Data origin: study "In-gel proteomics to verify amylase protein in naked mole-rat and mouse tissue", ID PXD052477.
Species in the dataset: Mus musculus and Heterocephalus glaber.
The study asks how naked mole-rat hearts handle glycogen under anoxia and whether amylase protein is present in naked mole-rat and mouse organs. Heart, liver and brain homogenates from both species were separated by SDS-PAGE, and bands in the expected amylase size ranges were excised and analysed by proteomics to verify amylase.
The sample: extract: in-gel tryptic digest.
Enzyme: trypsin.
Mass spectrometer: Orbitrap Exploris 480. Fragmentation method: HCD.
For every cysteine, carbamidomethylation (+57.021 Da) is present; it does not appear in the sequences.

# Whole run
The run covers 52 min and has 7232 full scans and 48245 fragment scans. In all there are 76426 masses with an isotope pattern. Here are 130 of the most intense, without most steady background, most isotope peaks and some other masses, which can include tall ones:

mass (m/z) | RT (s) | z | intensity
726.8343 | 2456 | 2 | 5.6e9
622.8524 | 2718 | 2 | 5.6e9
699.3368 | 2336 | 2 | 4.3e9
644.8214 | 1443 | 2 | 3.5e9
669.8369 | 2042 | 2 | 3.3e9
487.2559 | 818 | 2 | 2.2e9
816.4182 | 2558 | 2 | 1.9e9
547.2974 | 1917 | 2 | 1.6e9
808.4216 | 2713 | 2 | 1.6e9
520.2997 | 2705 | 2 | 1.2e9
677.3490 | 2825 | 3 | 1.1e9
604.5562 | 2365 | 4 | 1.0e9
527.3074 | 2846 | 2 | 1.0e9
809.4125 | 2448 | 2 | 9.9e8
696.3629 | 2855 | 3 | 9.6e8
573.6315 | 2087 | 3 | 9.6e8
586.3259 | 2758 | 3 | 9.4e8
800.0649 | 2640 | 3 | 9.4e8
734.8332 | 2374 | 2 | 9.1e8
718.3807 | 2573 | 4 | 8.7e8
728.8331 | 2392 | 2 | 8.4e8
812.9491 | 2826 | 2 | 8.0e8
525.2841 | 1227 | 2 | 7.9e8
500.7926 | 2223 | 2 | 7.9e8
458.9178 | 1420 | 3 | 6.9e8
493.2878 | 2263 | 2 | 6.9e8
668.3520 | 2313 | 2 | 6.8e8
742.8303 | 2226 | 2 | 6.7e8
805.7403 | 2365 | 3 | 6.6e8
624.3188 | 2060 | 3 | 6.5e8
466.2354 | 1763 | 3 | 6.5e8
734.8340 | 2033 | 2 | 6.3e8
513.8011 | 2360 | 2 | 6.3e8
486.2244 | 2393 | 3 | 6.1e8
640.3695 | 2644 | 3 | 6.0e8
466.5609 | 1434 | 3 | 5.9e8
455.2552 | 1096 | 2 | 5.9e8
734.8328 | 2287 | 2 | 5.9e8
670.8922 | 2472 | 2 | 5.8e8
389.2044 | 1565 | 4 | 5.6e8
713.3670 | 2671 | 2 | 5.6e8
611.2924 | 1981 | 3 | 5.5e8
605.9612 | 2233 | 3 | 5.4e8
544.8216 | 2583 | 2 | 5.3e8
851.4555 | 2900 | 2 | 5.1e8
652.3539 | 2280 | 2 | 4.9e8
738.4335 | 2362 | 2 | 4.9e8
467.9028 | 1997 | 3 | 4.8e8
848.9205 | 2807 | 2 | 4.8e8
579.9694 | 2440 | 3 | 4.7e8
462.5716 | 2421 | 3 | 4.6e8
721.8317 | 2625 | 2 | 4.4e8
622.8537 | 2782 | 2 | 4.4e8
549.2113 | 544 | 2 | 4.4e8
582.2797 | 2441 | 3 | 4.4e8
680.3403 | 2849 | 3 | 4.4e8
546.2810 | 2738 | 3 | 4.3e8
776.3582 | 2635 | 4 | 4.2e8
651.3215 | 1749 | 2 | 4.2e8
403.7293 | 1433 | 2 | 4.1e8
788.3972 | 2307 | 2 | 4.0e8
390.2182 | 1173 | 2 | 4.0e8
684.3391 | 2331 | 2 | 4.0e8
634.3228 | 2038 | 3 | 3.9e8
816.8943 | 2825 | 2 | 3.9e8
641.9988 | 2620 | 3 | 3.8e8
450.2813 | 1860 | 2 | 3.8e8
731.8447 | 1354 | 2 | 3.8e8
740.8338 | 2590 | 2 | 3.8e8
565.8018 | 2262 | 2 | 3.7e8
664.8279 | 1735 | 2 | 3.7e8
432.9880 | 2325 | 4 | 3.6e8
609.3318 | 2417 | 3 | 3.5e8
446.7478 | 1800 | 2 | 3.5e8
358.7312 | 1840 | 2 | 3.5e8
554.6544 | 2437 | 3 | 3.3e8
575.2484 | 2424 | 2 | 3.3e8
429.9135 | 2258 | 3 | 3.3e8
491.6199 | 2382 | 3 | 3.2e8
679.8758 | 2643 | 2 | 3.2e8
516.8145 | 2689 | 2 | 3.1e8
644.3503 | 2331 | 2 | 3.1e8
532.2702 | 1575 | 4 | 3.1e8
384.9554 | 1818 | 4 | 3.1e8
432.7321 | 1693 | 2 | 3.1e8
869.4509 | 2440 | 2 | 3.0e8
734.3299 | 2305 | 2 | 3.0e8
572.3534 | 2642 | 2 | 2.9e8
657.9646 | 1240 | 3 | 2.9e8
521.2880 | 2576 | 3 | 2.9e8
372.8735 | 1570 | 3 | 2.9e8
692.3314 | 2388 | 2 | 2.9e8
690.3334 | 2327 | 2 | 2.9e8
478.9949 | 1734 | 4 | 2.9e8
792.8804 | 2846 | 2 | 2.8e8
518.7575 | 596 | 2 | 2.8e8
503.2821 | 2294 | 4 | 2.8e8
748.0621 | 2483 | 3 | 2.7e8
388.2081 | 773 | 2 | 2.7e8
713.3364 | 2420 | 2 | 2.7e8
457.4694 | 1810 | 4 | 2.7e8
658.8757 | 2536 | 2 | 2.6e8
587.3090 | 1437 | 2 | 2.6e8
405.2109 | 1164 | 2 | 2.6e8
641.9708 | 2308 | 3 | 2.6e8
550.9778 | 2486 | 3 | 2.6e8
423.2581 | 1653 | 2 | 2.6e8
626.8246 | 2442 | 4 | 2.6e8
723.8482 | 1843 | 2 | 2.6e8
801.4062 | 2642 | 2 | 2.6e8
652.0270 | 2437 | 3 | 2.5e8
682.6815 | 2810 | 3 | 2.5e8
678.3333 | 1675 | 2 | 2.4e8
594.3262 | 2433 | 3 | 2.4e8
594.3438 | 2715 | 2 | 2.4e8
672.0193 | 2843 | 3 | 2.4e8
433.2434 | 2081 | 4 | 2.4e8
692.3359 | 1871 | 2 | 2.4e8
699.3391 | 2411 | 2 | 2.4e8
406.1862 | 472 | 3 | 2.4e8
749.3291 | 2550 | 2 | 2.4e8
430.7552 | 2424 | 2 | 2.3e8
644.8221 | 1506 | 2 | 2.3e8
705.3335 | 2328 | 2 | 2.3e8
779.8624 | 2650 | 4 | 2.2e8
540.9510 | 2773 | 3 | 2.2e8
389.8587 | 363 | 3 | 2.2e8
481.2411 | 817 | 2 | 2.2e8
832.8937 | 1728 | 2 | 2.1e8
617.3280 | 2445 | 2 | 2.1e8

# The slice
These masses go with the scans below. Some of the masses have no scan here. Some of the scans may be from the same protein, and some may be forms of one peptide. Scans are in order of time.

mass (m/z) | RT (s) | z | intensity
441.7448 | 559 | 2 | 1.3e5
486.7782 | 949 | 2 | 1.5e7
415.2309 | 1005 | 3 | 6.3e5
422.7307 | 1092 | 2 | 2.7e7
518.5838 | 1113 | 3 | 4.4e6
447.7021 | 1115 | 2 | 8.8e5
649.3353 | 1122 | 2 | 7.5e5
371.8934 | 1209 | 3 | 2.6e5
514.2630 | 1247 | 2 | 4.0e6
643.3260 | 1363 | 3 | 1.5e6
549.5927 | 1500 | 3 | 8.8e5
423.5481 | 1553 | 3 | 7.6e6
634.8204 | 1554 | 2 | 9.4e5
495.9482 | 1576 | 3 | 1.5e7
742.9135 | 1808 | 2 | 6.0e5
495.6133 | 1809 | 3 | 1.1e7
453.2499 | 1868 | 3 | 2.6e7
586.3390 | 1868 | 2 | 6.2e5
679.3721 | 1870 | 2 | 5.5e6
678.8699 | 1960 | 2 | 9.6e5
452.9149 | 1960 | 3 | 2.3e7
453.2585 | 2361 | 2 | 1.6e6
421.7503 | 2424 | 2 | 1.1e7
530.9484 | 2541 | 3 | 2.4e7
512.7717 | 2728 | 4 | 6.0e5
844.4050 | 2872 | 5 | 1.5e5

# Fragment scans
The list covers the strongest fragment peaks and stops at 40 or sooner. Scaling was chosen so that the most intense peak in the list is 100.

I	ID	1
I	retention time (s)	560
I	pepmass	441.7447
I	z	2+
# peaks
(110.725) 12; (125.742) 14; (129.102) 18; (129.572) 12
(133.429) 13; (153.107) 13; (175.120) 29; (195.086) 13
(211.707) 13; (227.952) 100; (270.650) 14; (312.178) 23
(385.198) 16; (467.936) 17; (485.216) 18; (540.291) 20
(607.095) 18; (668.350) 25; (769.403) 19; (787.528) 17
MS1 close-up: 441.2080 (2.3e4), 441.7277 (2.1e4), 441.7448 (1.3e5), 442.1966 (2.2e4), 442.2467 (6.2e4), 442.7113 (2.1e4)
Match: LTQVEHR
Estimated confidence: strong
Not ruled out: none
Protein: Pigment epithelium-derived factor (Serpinf1, P97298, Mus musculus)
Peak labels:
- y1, 175.120
- y4++, 270.650
- y2, 312.178
- y6++, 385.198
- y4, 540.291
- y5, 668.350
- y6, 769.403

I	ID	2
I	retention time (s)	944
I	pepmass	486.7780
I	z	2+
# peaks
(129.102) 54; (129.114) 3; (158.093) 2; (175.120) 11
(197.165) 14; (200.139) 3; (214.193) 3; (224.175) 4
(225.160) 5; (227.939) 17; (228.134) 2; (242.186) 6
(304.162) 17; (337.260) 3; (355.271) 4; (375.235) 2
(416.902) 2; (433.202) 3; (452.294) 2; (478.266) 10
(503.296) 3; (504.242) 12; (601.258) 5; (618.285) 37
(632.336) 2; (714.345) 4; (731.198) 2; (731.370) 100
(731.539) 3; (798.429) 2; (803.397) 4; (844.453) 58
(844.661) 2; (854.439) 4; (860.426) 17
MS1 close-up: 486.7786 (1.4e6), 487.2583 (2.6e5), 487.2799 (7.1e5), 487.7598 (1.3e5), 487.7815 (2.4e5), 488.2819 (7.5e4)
Match: KLLNAEER
Estimated confidence: very strong
Not ruled out: none
Protein: Septin-4 isoform X1 (Sept4, A0AAX6S304, Heterocephalus glaber)
Peak labels:
- R immonium, 129.114
- y1-NH3, 158.093
- y1, 175.120
- internal LN-CO, 200.139
- a2, 214.193
- b2-H2O, 224.175
- b2-NH3, 225.160
- internal LN, 228.134
- b2, 242.186
- y2, 304.162
- b3-H2O, 337.260
- b3, 355.271
- y3, 433.202
- precursor-NH3++, 478.266
- y4, 504.242
- y5-NH3, 601.258
- y5, 618.285
- y6-NH3, 714.345
- y6, 731.370
- b7, 798.429
- y7, 844.453

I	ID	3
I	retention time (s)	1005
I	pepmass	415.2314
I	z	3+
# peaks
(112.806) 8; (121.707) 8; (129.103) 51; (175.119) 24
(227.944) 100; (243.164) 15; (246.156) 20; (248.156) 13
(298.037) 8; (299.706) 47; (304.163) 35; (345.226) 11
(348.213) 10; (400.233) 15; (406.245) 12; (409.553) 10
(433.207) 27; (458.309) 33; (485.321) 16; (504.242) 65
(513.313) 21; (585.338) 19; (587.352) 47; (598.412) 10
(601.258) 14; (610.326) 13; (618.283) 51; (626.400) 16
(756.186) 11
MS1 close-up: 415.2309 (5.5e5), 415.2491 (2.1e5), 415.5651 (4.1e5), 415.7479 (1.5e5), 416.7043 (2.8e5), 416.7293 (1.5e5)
Compared with scan 2, this peptide measures about 271.13 Da heavier. The peaks in common include that scan's y1, y2, y3, y4 and y5. Shifted by that mass: scan 2's b2 to 513.313 (b4 here), b3 to 626.400 (b5 here).
Match: DRKLLNAEER
Estimated confidence: very strong
Not ruled out: none
Protein: Septin-4 isoform X1 (Sept4, A0AAX6S304, Heterocephalus glaber)
Peak labels:
- y1, 175.119
- b4-H2O++, 248.156
- y2, 304.163
- b3, 400.233
- b7++, 406.245
- precursor-NH3+++, 409.553
- y3, 433.207
- a4, 485.321
- y4, 504.242
- b4, 513.313
- y5-NH3, 601.258
- y5, 618.283
- b5, 626.400

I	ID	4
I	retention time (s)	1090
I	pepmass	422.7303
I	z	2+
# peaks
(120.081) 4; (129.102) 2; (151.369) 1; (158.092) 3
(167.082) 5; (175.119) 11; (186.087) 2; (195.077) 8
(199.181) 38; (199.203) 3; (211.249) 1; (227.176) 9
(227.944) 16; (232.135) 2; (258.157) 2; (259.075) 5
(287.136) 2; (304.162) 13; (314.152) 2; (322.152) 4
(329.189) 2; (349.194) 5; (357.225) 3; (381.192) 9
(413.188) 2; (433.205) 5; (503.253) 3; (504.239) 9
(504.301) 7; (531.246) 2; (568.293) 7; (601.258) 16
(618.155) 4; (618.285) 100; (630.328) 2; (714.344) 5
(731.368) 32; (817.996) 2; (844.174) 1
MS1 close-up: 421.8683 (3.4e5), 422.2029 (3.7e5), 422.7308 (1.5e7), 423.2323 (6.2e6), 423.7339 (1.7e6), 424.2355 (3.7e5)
Relative to scan 2, this peptide measures about 128.10 Da lighter. The peaks in common include scan 2's y1, y2, y3, y4, y5 and y6. Moved by the same mass: that scan's b3 to 227.176 (b2 here).
Match: LLNAEER
Estimated confidence: very strong
Not ruled out: none
Protein: Septin-4 isoform X1 (Sept4, A0AAX6S304, Heterocephalus glaber)
Peak labels:
- y1-NH3, 158.092
- y1, 175.119
- internal NA, 186.087
- a2, 199.181
- b2, 227.176
- y2-NH3, 287.136
- y2, 304.162
- y3, 433.205
- y4, 504.239
- y5-NH3, 601.258
- y5, 618.285
- y6-NH3, 714.344
- y6, 731.368

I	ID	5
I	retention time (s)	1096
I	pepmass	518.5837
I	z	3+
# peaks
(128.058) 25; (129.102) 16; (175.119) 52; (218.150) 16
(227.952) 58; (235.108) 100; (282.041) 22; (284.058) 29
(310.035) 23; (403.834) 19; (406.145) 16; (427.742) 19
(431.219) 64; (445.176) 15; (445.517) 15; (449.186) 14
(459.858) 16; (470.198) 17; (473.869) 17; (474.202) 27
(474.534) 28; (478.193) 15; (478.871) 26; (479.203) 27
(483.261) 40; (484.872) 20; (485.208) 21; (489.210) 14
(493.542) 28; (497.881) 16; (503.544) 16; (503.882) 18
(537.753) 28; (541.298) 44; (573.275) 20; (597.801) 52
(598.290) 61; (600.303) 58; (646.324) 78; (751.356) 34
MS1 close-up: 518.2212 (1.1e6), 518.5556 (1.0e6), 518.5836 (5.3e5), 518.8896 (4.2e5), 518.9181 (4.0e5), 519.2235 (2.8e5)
Match: DFPGSESRHPPEAK
Estimated confidence: strong
Not ruled out: none
Protein: Septin-4 isoform X1 (Sept4, A0AAX6S304, Heterocephalus glaber)
Peak labels:
- y1-H2O, 129.102
- y2, 218.150
- a2, 235.108
- y12+++, 431.219
- y5, 541.298
- y11++, 597.801
- y12++, 646.324

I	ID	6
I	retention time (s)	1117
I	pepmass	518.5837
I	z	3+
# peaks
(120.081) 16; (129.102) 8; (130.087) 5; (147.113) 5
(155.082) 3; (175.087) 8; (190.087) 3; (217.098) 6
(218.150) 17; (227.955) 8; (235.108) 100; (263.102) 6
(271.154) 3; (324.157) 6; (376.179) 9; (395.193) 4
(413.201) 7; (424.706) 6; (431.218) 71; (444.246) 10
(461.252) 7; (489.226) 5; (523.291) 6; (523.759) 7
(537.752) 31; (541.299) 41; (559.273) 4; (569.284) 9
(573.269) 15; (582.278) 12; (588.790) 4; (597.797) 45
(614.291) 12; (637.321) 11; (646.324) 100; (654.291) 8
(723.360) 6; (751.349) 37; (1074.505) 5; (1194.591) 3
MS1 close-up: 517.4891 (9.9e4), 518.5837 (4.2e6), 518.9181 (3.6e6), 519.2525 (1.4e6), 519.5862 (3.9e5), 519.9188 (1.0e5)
Same precursor as scan 5 and at about the same time. The peaks in common include that scan's y2, y5, y11++, y12++ and y12+++.
Match: DFPGSESRHPPEAK
Estimated confidence: very strong
Not ruled out: none
Protein: Septin-4 isoform X1 (Sept4, A0AAX6S304, Heterocephalus glaber)
Peak labels:
- F immonium, 120.081
- y1-H2O, 129.102
- y1-NH3, 130.087
- y1, 147.113
- internal PG, 155.082
- y2, 218.150
- a2, 235.108
- b2, 263.102
- y5++, 271.154
- internal PPE, 324.157
- internal PPEA, 395.193
- y12+++, 431.218
- y4, 444.246
- y8++, 461.252
- y5-H2O, 523.291
- y5, 541.299
- y10++, 569.284
- y11-H2O++, 588.790
- y11++, 597.797
- internal PGSESR, 614.291
- y12-H2O++, 637.321
- y12++, 646.324
- y11, 1194.591

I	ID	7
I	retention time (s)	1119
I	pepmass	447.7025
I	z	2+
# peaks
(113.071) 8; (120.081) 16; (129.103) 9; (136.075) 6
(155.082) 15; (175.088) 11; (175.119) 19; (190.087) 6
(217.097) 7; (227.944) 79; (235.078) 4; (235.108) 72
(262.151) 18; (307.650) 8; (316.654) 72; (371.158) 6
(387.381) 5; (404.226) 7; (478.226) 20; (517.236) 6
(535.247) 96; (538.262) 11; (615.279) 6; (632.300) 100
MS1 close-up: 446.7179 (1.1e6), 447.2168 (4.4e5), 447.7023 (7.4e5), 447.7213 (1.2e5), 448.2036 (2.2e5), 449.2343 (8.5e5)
Match: DFPGSESR
Estimated confidence: strong
Not ruled out: none
Protein: Septin-4 isoform X1 (Sept4, A0AAX6S304, Heterocephalus glaber)
Peak labels:
- F immonium, 120.081
- internal PG, 155.082
- y1, 175.119
- a2, 235.108
- y2, 262.151
- y6-H2O++, 307.650
- y6++, 316.654
- internal PGSE, 371.158
- y4, 478.226
- y5-H2O, 517.236
- y5, 535.247
- y6-NH3, 615.279
- y6, 632.300

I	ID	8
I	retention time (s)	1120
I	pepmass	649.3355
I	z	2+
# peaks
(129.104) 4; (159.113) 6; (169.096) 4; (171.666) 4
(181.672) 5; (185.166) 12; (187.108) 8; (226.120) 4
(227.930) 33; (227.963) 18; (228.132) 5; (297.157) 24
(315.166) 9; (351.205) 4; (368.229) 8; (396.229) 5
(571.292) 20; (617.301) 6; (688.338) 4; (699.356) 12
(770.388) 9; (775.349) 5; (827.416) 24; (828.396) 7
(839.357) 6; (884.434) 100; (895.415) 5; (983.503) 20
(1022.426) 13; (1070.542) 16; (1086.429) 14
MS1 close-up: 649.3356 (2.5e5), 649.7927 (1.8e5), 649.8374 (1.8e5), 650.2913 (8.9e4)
Match: AGVSVGGAQGGPQGR
Estimated confidence: very strong
Not ruled out: none
Protein: Matrix metalloproteinase-17 (Mmp17, A0AAX6SY44, Heterocephalus glaber)
Peak labels:
- internal VS-CO, 159.113
- internal VS-H2O, 169.096
- internal VS, 187.108
- internal PQ, 226.120
- b3, 228.132
- b4-H2O, 297.157
- b4, 315.166
- b5-H2O, 396.229
- y6, 571.292
- y7, 699.356
- y8, 770.388
- y9, 827.416
- y10, 884.434
- y11, 983.503
- y12, 1070.542

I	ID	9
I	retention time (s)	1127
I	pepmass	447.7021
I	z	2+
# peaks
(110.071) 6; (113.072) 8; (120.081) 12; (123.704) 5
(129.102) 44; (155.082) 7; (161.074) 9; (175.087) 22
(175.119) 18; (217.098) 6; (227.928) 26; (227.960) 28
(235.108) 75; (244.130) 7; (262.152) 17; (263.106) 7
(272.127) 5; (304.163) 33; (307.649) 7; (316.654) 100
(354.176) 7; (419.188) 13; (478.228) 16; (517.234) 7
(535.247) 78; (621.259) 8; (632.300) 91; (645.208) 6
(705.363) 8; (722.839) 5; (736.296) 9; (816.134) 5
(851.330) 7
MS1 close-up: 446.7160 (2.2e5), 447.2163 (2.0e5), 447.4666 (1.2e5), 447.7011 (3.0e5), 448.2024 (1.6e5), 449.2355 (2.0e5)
The same precursor as scan 7 and at about the same time. The peaks in common include that scan's y1, y2, y4, y5, y6 and y6++.
Match: DFPGSESR
Estimated confidence: strong
Not ruled out: none
Protein: Septin-4 isoform X1 (Sept4, A0AAX6S304, Heterocephalus glaber)
Peak labels:
- F immonium, 120.081
- internal PG, 155.082
- y1, 175.119
- a2, 235.108
- y2, 262.152
- b2, 263.106
- y6-H2O++, 307.649
- y6++, 316.654
- y4, 478.228
- y5-H2O, 517.234
- y5, 535.247
- y6, 632.300

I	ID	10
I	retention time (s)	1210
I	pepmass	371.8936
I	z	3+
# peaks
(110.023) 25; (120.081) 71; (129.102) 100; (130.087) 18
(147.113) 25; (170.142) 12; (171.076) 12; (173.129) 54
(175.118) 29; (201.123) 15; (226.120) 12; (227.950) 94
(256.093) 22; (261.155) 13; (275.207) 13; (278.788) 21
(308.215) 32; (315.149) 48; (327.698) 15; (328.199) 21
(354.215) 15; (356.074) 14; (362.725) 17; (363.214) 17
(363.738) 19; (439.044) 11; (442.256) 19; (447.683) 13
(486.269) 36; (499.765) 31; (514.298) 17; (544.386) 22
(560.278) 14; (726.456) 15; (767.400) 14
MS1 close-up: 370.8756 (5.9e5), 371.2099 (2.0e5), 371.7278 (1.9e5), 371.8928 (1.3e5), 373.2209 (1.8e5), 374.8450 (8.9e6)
Match: unknown

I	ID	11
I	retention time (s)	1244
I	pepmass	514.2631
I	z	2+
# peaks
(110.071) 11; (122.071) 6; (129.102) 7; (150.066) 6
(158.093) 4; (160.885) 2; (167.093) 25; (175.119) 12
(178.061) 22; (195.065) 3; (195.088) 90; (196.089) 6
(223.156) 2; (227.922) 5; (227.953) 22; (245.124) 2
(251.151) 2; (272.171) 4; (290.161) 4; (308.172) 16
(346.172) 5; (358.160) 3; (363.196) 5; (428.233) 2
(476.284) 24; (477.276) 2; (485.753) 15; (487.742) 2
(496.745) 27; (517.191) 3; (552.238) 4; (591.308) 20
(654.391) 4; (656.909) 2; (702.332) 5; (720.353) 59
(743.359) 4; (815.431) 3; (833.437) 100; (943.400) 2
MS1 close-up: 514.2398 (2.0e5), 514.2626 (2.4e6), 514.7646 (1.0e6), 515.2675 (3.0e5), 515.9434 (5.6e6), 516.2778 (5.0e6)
Match: GHLEDLTSR
Estimated confidence: very strong
Not ruled out: none
Protein: V-type proton ATPase subunit S1 (ATP6AP1, A0A0P6JF85, Heterocephalus glaber)
Peak labels:
- H immonium, 110.071
- y1-NH3, 158.093
- a2, 167.093
- y1, 175.119
- b2, 195.088
- b2 13C, 196.089
- internal HL-CO, 223.156
- y2-NH3, 245.124
- internal HL, 251.151
- b3-H2O, 290.161
- b3, 308.172
- y3-NH3, 346.172
- internal LED, 358.160
- y3, 363.196
- y4, 476.284
- y8++, 485.753
- b5, 552.238
- y5, 591.308
- y6, 720.353
- y7-H2O, 815.431
- y7, 833.437

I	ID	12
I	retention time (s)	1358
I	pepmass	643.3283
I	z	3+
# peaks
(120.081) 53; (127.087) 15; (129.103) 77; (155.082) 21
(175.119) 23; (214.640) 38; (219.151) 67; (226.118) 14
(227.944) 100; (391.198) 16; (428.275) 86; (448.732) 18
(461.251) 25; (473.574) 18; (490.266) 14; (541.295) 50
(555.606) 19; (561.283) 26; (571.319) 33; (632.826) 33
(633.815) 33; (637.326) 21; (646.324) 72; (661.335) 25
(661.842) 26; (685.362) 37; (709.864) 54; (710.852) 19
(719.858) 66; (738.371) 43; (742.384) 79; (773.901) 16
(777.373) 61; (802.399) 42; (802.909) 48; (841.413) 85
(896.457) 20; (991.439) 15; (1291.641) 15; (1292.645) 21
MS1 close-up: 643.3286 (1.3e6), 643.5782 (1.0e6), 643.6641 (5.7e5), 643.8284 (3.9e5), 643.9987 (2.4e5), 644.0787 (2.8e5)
Relative to scan 6, the neutral mass is about 374.23 Da heavier. Recurring here: that scan's y5, y8++ and y12++.
Match: FVKDFPGSESRHPPEAK
Estimated confidence: strong
Not ruled out: none
Protein: Septin-4 isoform X1 (Sept4, A0AAX6S304, Heterocephalus glaber)
Peak labels:
- F immonium, 120.081
- y1-H2O, 129.103
- a2, 219.151
- internal KDF, 391.198
- y8++, 461.251
- b4, 490.266
- y5, 541.295
- y15+++, 561.283
- y12++, 646.324
- y6-NH3, 661.335
- y13-H2O++, 710.852
- y13++, 719.858
- y14++, 777.373
- y15++, 841.413
- y12, 1291.641
- y12 13C, 1292.645

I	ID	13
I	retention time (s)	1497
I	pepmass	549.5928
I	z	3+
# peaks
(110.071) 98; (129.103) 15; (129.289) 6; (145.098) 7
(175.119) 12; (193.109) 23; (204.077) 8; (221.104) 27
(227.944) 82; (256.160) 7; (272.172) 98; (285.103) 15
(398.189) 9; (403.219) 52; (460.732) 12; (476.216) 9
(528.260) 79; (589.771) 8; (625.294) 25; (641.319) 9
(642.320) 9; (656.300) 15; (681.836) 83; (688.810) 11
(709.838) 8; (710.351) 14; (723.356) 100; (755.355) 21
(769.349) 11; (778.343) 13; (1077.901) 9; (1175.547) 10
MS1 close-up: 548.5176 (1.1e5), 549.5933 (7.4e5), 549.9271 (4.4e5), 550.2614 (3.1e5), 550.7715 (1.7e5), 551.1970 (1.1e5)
Match: HM(+15.99)LAEEDFTREPR
Estimated confidence: very strong
Not ruled out: none
Protein: Disks large homolog 3 (Dlg3, P70175, Mus musculus)
Peak labels:
- H immonium, 110.071
- y1, 175.119
- b2-CH4SO, 221.104
- y2, 272.172
- b2, 285.103
- b3, 398.189
- y6++, 403.219
- y7++, 460.732
- precursor-CH4SO+++, 528.260
- y9++, 589.771
- y10++, 625.294
- y11++, 681.836
- y12-CH4SO++, 723.356
- y12++, 755.355

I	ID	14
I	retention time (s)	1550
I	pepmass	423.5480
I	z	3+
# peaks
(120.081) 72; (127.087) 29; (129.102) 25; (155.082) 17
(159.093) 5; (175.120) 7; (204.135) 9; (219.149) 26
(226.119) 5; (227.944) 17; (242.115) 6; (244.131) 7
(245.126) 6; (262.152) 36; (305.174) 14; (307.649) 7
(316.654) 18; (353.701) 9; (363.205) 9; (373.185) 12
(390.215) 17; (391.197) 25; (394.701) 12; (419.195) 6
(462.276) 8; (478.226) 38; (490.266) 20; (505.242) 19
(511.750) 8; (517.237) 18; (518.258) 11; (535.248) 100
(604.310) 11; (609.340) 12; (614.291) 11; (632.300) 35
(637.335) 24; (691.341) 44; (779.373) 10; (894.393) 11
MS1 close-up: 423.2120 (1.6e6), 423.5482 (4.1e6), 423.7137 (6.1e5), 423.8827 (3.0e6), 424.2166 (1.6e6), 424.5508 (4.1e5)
Against scan 7, the neutral mass is about 374.23 Da heavier. The peaks in common include scan 7's y1, y2, y4, y5, y6 and y6++.
Match: FVKDFPGSESR
Estimated confidence: very strong
Not ruled out: none
Protein: Septin-4 isoform X1 (Sept4, A0AAX6S304, Heterocephalus glaber)
Peak labels:
- F immonium, 120.081
- y1, 175.120
- a2, 219.149
- internal KD, 244.131
- y2-NH3, 245.126
- y2, 262.152
- y6-H2O++, 307.649
- y6++, 316.654
- y3-H2O, 373.185
- y3, 391.197
- y4, 478.226
- b4, 490.266
- y9++, 511.750
- y5-H2O, 517.237
- y5, 535.248
- a5, 609.340
- y6-H2O, 614.291
- y6, 632.300
- b5, 637.335
- y7, 779.373
- y8, 894.393
Further peaks fit a co-eluting peptide: GPSVDWGK, charge 2, m/z 423.21; its peaks: b2 155.082, y2 204.135, b3 242.115, y3 390.215, y4 505.242, y5 604.310, y6 691.341

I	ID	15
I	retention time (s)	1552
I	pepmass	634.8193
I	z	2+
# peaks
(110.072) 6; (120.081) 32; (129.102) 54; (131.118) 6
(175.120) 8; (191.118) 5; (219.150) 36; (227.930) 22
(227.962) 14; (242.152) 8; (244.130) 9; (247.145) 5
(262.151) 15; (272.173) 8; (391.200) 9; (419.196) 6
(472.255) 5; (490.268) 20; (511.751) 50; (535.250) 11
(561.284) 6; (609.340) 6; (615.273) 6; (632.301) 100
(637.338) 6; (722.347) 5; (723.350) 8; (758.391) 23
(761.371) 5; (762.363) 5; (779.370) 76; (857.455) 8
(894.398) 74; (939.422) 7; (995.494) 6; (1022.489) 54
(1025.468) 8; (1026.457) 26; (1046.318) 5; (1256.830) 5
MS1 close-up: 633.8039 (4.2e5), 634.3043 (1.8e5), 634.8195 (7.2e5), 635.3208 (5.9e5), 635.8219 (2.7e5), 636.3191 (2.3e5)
Same neutral mass as scan 14, in a different charge state and at about the same time. The peaks in common include scan 14's y1, y2, y3, y5, y6, y7, y8 and y9++.
Match: FVKDFPGSESR
Estimated confidence: very strong
Not ruled out: none
Protein: Septin-4 isoform X1 (Sept4, A0AAX6S304, Heterocephalus glaber)
Peak labels:
- F immonium, 120.081
- y1, 175.120
- a2, 219.150
- internal KD, 244.130
- b2, 247.145
- y2, 262.151
- y3, 391.200
- b4-H2O, 472.255
- b4, 490.268
- y9++, 511.751
- y5, 535.250
- y10++, 561.284
- a5, 609.340
- y6-NH3, 615.273
- y6, 632.301
- b5, 637.338
- y7, 779.370
- y8, 894.398
- y9, 1022.489

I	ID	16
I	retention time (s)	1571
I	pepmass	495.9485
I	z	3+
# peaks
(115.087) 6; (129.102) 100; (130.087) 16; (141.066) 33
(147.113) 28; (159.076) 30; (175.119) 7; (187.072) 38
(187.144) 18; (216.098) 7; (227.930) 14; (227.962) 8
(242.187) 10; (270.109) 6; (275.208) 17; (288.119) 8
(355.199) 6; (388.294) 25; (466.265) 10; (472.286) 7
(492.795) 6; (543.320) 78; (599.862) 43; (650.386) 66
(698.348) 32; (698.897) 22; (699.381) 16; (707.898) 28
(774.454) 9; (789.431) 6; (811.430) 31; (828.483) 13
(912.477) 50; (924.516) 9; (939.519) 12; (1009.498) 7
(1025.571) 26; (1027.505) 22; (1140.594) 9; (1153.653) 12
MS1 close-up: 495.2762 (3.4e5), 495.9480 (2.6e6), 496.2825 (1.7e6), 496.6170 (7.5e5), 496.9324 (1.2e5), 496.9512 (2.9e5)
Match: ADTLTRPEVDLKK
Estimated confidence: very strong
Not ruled out: none
Protein: Septin-4 isoform X1 (Sept4, A0AAX6S304, Heterocephalus glaber)
Peak labels:
- y1-H2O, 129.102
- y1-NH3, 130.087
- y1, 147.113
- a2, 159.076
- b2, 187.072
- internal LK, 242.187
- b3-H2O, 270.109
- y2, 275.208
- b3, 288.119
- y3, 388.294
- internal TLTR, 472.286
- y8++, 492.795
- y9++, 543.320
- y10++, 599.862
- y11++, 650.386
- y12-H2O++, 698.897
- y12-NH3++, 699.381
- y12++, 707.898
- y7, 828.483

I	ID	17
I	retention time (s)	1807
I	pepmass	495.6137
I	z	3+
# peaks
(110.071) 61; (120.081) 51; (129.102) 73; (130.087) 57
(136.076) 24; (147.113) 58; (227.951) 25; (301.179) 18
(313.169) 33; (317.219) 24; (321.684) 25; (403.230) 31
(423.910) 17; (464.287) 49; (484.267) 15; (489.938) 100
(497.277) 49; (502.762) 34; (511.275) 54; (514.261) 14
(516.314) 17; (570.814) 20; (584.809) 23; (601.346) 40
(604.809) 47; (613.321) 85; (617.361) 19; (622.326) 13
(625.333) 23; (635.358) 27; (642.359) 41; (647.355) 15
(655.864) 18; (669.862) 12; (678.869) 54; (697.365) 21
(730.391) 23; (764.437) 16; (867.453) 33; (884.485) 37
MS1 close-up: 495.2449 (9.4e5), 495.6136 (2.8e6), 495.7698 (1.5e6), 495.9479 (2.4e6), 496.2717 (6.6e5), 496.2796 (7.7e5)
Match: KIREDIEHFGIK
Estimated confidence: very strong
Not ruled out: none
Protein: Septin-4 isoform X1 (Sept4, A0AAX6S304, Heterocephalus glaber)
Peak labels:
- H immonium, 110.071
- F immonium, 120.081
- y1-H2O, 129.102
- y1-NH3, 130.087
- y1, 147.113
- y5++, 301.179
- b5-NH3++, 313.169
- y3, 317.219
- b5++, 321.684
- y4, 464.287
- precursor-NH3+++, 489.938
- b8-NH3++, 502.762
- b8++, 511.275
- internal IRED, 514.261
- b9++, 584.809
- y5, 601.346
- b10-NH3++, 604.809
- b10++, 613.321
- y10++, 622.326
- b5-NH3, 625.333
- b5, 642.359
- b11++, 669.862
- y11++, 678.869
- y6, 730.391
- b7-NH3, 867.453
- b7, 884.485

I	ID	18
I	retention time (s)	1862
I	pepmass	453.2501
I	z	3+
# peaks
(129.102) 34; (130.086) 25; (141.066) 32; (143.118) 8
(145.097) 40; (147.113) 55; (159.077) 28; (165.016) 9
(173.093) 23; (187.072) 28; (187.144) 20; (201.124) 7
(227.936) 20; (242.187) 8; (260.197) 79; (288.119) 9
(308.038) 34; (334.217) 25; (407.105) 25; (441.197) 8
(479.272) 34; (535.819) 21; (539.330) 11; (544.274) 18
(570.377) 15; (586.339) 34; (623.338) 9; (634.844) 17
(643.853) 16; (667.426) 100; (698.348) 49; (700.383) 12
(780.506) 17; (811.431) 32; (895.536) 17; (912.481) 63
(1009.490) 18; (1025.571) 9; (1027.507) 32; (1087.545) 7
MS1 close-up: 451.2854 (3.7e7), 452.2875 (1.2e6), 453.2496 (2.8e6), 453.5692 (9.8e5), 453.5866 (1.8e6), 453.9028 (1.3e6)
Relative to scan 16, the neutral mass is about 128.10 Da lighter. The peaks in common include that scan's b2, b3 and y1. Shifted by that mass, divided by the ion's charge: scan 16's y3 to 260.197 (y2 here), y7 to 700.383 (y6 here), y9++ to 479.272 (y8++ here), y10++ to 535.819 (y9++ here), y11++ to 586.339 (y10++ here).
Match: ADTLTRPEVDLK
Estimated confidence: very strong
Not ruled out: none
Protein: Septin-4 isoform X1 (Sept4, A0AAX6S304, Heterocephalus glaber)
Peak labels:
- y1-H2O, 129.102
- y1-NH3, 130.086
- y1, 147.113
- a2, 159.077
- b2, 187.072
- y2-H2O, 242.187
- y2, 260.197
- b3, 288.119
- internal PEVD, 441.197
- y8++, 479.272
- y9++, 535.819
- y10++, 586.339
- y11-H2O++, 634.844
- y11++, 643.853
- y6, 700.383

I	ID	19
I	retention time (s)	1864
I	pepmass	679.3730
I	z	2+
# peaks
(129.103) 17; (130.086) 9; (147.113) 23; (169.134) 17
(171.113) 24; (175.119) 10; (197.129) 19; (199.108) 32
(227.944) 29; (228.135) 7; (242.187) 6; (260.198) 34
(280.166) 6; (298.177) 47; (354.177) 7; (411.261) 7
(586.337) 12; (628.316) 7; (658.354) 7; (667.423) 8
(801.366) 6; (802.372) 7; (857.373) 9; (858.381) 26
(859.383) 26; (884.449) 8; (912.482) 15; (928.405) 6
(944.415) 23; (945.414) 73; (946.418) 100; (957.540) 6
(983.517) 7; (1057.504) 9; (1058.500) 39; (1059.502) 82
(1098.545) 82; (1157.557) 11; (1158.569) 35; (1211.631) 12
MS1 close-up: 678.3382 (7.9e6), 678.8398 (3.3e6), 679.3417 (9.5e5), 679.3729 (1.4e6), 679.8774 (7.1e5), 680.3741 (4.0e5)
The same neutral mass as scan 18, in a different charge state and at about the same time. Recurring here: scan 18's y1, y2 and y10++.
Match: ADTLTRPEVDLK
Estimated confidence: very strong
Not ruled out: none
Protein: Septin-4 isoform X1 (Sept4, A0AAX6S304, Heterocephalus glaber)
Peak labels:
- y1-H2O, 129.103
- y1-NH3, 130.086
- y1, 147.113
- y2-H2O, 242.187
- y2, 260.198
- y10++, 586.337
- b6, 658.354
- b8, 884.449
- y8, 957.540
- b9, 983.517
- b10, 1098.545
- b11, 1211.631

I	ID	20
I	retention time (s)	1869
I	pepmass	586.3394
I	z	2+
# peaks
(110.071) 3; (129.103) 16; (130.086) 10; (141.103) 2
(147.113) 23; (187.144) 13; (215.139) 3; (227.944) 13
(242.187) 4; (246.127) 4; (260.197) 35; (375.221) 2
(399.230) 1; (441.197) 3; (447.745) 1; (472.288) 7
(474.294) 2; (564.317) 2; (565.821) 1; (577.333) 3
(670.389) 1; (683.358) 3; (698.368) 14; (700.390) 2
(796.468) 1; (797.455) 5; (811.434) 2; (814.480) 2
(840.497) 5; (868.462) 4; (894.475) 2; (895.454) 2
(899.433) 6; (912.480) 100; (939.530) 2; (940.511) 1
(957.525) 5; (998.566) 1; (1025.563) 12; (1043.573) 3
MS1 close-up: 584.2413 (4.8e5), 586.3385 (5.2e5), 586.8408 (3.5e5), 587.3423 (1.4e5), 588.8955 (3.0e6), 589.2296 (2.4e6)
Compared with scan 18, this peptide measures about 186.06 Da lighter. The two peak together, so the shorter may have broken off the longer in the ion source. Shared peaks include that scan's y1, y2 and y6.
Match: TLTRPEVDLK
Estimated confidence: very strong
Not ruled out: none
Protein: Septin-4 isoform X1 (Sept4, A0AAX6S304, Heterocephalus glaber)
Peak labels:
- y1-H2O, 129.103
- y1-NH3, 130.086
- y1, 147.113
- a2, 187.144
- b2, 215.139
- y2-H2O, 242.187
- y2, 260.197
- y3, 375.221
- b7++, 399.230
- internal PEVD, 441.197
- b4, 472.288
- y4, 474.294
- precursor-H2O++, 577.333
- y6-NH3, 683.358
- y6, 700.390
- b7, 797.455
- b8-H2O, 894.475
- b8-NH3, 895.454
- b8, 912.480
- y8-H2O, 939.530
- y8-NH3, 940.511
- b9, 1025.563

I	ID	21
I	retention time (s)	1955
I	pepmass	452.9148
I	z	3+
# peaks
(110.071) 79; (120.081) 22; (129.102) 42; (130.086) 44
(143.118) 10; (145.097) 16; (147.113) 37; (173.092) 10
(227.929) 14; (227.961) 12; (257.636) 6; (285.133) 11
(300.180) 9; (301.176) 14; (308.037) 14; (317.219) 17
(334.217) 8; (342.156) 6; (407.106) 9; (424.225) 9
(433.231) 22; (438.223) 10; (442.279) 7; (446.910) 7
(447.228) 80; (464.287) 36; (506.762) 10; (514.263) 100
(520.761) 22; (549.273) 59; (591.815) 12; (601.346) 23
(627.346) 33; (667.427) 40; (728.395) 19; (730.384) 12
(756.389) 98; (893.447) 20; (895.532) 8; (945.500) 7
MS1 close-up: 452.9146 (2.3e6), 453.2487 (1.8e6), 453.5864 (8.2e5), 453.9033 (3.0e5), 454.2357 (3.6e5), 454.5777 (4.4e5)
Compared with scan 17, the neutral mass is about 128.10 Da lighter. Shared peaks include scan 17's y1, y3, y4, y5, y5++ and y6. Moved by the same mass, divided by the ion's charge: that scan's b5 to 514.263 (b4 here), b5++ to 257.636 (b4++ here), b7 to 756.389 (b6 here), b8++ to 447.228 (b7++ here), b9++ to 520.761 (b8++ here).
Match: IREDIEHFGIK
Estimated confidence: very strong
Not ruled out: none
Protein: Septin-4 isoform X1 (Sept4, A0AAX6S304, Heterocephalus glaber)
Peak labels:
- H immonium, 110.071
- F immonium, 120.081
- y1-H2O, 129.102
- y1-NH3, 130.086
- y1, 147.113
- b4++, 257.636
- internal HF, 285.133
- y5++, 301.176
- y3, 317.219
- internal HFG, 342.156
- b7-H2O++, 438.223
- precursor-H2O+++, 446.910
- b7++, 447.228
- y4, 464.287
- b4, 514.263
- b8++, 520.761
- b9++, 549.273
- y5, 601.346
- b5, 627.346
- a6, 728.395
- y6, 730.384
- b6, 756.389
- b7, 893.447

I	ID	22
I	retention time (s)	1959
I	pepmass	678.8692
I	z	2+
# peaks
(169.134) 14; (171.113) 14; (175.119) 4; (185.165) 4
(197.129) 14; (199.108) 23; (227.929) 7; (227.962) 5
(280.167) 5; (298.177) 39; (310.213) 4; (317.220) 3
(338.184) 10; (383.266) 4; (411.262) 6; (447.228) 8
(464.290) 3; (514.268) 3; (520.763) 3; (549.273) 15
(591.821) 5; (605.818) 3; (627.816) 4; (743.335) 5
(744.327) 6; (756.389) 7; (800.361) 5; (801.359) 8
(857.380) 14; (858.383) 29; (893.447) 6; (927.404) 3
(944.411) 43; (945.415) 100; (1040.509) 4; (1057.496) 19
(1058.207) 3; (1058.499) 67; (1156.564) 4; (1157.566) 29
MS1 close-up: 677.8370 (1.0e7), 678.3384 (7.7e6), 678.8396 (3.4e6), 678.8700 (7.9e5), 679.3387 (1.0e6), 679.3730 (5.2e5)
The same neutral mass as scan 21, in a different charge state and at about the same time. Recurring here: scan 21's b4, b6, b7, b7++, b8++, b9++, y3 and y4.
Match: IREDIEHFGIK
Estimated confidence: strong
Not ruled out: none
Protein: Septin-4 isoform X1 (Sept4, A0AAX6S304, Heterocephalus glaber)
Peak labels:
- y3, 317.220
- b7++, 447.228
- y4, 464.290
- b4, 514.268
- b8++, 520.763
- b9++, 549.273
- b10++, 605.818
- b6, 756.389
- b7, 893.447
- b8, 1040.509

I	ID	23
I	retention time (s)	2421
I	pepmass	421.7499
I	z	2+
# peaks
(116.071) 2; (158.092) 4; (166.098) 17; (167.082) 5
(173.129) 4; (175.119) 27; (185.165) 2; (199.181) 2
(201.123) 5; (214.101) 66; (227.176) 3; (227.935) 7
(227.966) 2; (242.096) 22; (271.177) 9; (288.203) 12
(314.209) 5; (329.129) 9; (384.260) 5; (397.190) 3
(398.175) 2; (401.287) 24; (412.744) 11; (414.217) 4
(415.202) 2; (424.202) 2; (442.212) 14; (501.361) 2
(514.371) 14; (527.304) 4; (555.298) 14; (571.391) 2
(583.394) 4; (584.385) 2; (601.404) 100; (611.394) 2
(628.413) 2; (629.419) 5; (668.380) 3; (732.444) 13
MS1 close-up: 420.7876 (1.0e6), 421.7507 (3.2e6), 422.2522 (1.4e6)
Match: ACPLLLR
Estimated confidence: very weak
Not ruled out: ACPLILR - very weak
Protein: Glutathione hydrolase 6 (Ggt6, Q6PDE7, Mus musculus), if the peptide is right
Peak labels, taking the likeliest candidate:
- y1-NH3, 158.092
- y1, 175.119
- y2-NH3, 271.177
- y2, 288.203
- b3, 329.129
- y3-NH3, 384.260
- y3, 401.287
- precursor-H2O++, 412.744
- a4, 414.217
- b4-H2O, 424.202
- b4, 442.212
- y4, 514.371
- a5, 527.304
- b5, 555.298
- b6, 668.380

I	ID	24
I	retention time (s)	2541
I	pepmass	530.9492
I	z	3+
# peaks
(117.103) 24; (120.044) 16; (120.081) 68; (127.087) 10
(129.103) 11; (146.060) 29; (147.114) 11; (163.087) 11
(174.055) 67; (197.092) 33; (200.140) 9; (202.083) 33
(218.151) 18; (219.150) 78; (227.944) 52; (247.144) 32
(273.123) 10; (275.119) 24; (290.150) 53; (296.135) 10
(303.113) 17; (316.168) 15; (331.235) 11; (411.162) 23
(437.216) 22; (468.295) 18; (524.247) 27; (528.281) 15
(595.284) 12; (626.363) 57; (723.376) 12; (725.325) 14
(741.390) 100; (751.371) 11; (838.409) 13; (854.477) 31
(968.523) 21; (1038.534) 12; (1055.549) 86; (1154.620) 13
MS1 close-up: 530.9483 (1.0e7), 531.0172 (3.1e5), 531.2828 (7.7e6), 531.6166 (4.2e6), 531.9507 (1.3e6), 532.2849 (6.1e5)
Match: none found
Some peaks fit a peptide that may have been co-isolated: VWFVSNIDGTHIAK, charge 3, m/z 529.62; its peaks: y1 147.114, y2 218.151, y3 331.235, y4 468.295, y6 626.363, y7 741.390, y8 854.477, y10 1055.549, y11 1154.620

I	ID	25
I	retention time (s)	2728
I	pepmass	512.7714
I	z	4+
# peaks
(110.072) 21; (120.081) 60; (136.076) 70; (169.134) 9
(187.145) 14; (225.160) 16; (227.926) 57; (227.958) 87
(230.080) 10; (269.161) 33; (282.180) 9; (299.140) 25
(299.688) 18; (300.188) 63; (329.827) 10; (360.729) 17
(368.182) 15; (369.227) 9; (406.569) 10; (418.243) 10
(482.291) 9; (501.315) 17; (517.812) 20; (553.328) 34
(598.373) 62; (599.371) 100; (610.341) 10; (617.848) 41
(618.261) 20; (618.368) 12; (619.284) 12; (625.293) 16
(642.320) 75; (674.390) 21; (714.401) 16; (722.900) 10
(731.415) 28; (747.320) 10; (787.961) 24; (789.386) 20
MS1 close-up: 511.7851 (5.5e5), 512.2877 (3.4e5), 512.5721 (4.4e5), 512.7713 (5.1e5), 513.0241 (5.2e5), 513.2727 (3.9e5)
Match: YYM(+15.99)LNIEAAKDLLYRR
Estimated confidence: very strong
Not ruled out: none
Protein: Sorting nexin-5 (Snx5, Q9D8U8, Mus musculus)
Peak labels:
- Y immonium, 136.076
- a2, 299.140
- y5++, 360.729
- y6++, 418.243
- y7++, 482.291
- y8++, 517.812
- y9++, 553.328
- y10++, 617.848
- y11++, 674.390
- y12-NH3++, 722.900
- y12++, 731.415
- y13++, 787.961

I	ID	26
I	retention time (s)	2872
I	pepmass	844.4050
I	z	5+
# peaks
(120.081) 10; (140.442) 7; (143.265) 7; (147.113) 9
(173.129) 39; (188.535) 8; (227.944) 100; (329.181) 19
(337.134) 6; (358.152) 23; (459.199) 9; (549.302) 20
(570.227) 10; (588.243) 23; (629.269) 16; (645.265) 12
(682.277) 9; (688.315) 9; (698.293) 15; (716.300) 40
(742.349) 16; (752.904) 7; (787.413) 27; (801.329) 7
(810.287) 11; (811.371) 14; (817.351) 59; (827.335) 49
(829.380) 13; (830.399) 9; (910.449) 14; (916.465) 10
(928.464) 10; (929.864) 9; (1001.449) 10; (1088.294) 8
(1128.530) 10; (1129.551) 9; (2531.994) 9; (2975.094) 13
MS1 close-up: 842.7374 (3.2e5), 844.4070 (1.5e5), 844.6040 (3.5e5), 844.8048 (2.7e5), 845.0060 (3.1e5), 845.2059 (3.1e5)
Match: unassigned

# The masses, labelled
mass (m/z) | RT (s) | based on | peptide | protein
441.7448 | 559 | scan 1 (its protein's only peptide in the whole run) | LTQVEHR | Serpinf1 (rests on one peptide)
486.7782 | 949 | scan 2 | KLLNAEER | Sept4
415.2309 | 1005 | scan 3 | DRKLLNAEER | Sept4
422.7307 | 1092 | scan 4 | LLNAEER | Sept4
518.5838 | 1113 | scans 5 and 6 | DFPGSESRHPPEAK | Sept4
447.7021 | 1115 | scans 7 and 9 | DFPGSESR | Sept4
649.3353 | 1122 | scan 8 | AGVSVGGAQGGPQGR | Mmp17
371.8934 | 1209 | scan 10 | unassigned | -
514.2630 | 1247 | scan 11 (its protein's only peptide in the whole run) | GHLEDLTSR | ATP6AP1 (rests on one peptide)
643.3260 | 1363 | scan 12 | FVKDFPGSESRHPPEAK | Sept4
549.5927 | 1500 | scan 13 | HM(+15.99)LAEEDFTREPR | Dlg3
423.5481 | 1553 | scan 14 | FVKDFPGSESR | Sept4
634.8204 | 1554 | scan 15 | FVKDFPGSESR | Sept4
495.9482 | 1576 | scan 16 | ADTLTRPEVDLKK | Sept4
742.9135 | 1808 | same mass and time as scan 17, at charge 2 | KIREDIEHFGIK | Sept4
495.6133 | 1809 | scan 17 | KIREDIEHFGIK | Sept4
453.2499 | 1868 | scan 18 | ADTLTRPEVDLK | Sept4
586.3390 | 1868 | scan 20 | TLTRPEVDLK | Sept4
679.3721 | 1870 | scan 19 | ADTLTRPEVDLK | Sept4
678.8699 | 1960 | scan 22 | IREDIEHFGIK | Sept4
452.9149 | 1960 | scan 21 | IREDIEHFGIK | Sept4
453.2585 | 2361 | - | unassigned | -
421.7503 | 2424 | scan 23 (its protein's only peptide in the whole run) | ACPLLLR (only a guess) | Ggt6, if the peptide is right (rests on one peptide)
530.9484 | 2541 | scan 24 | unassigned | -
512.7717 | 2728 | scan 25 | YYM(+15.99)LNIEAAKDLLYRR | Snx5
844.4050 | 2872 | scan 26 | unassigned | -

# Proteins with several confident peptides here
- Scans 2, 3, 4, 5, 6, 7, 9, 12, 14, 15, 16, 17, 18, 19, 20, 21 and 22: 12 peptides of Septin-4 isoform X1 (Sept4, A0AAX6S304, Heterocephalus glaber). These scans cover residues 552-568, 687-696, 806-818 and 820-831 of its 993 residues.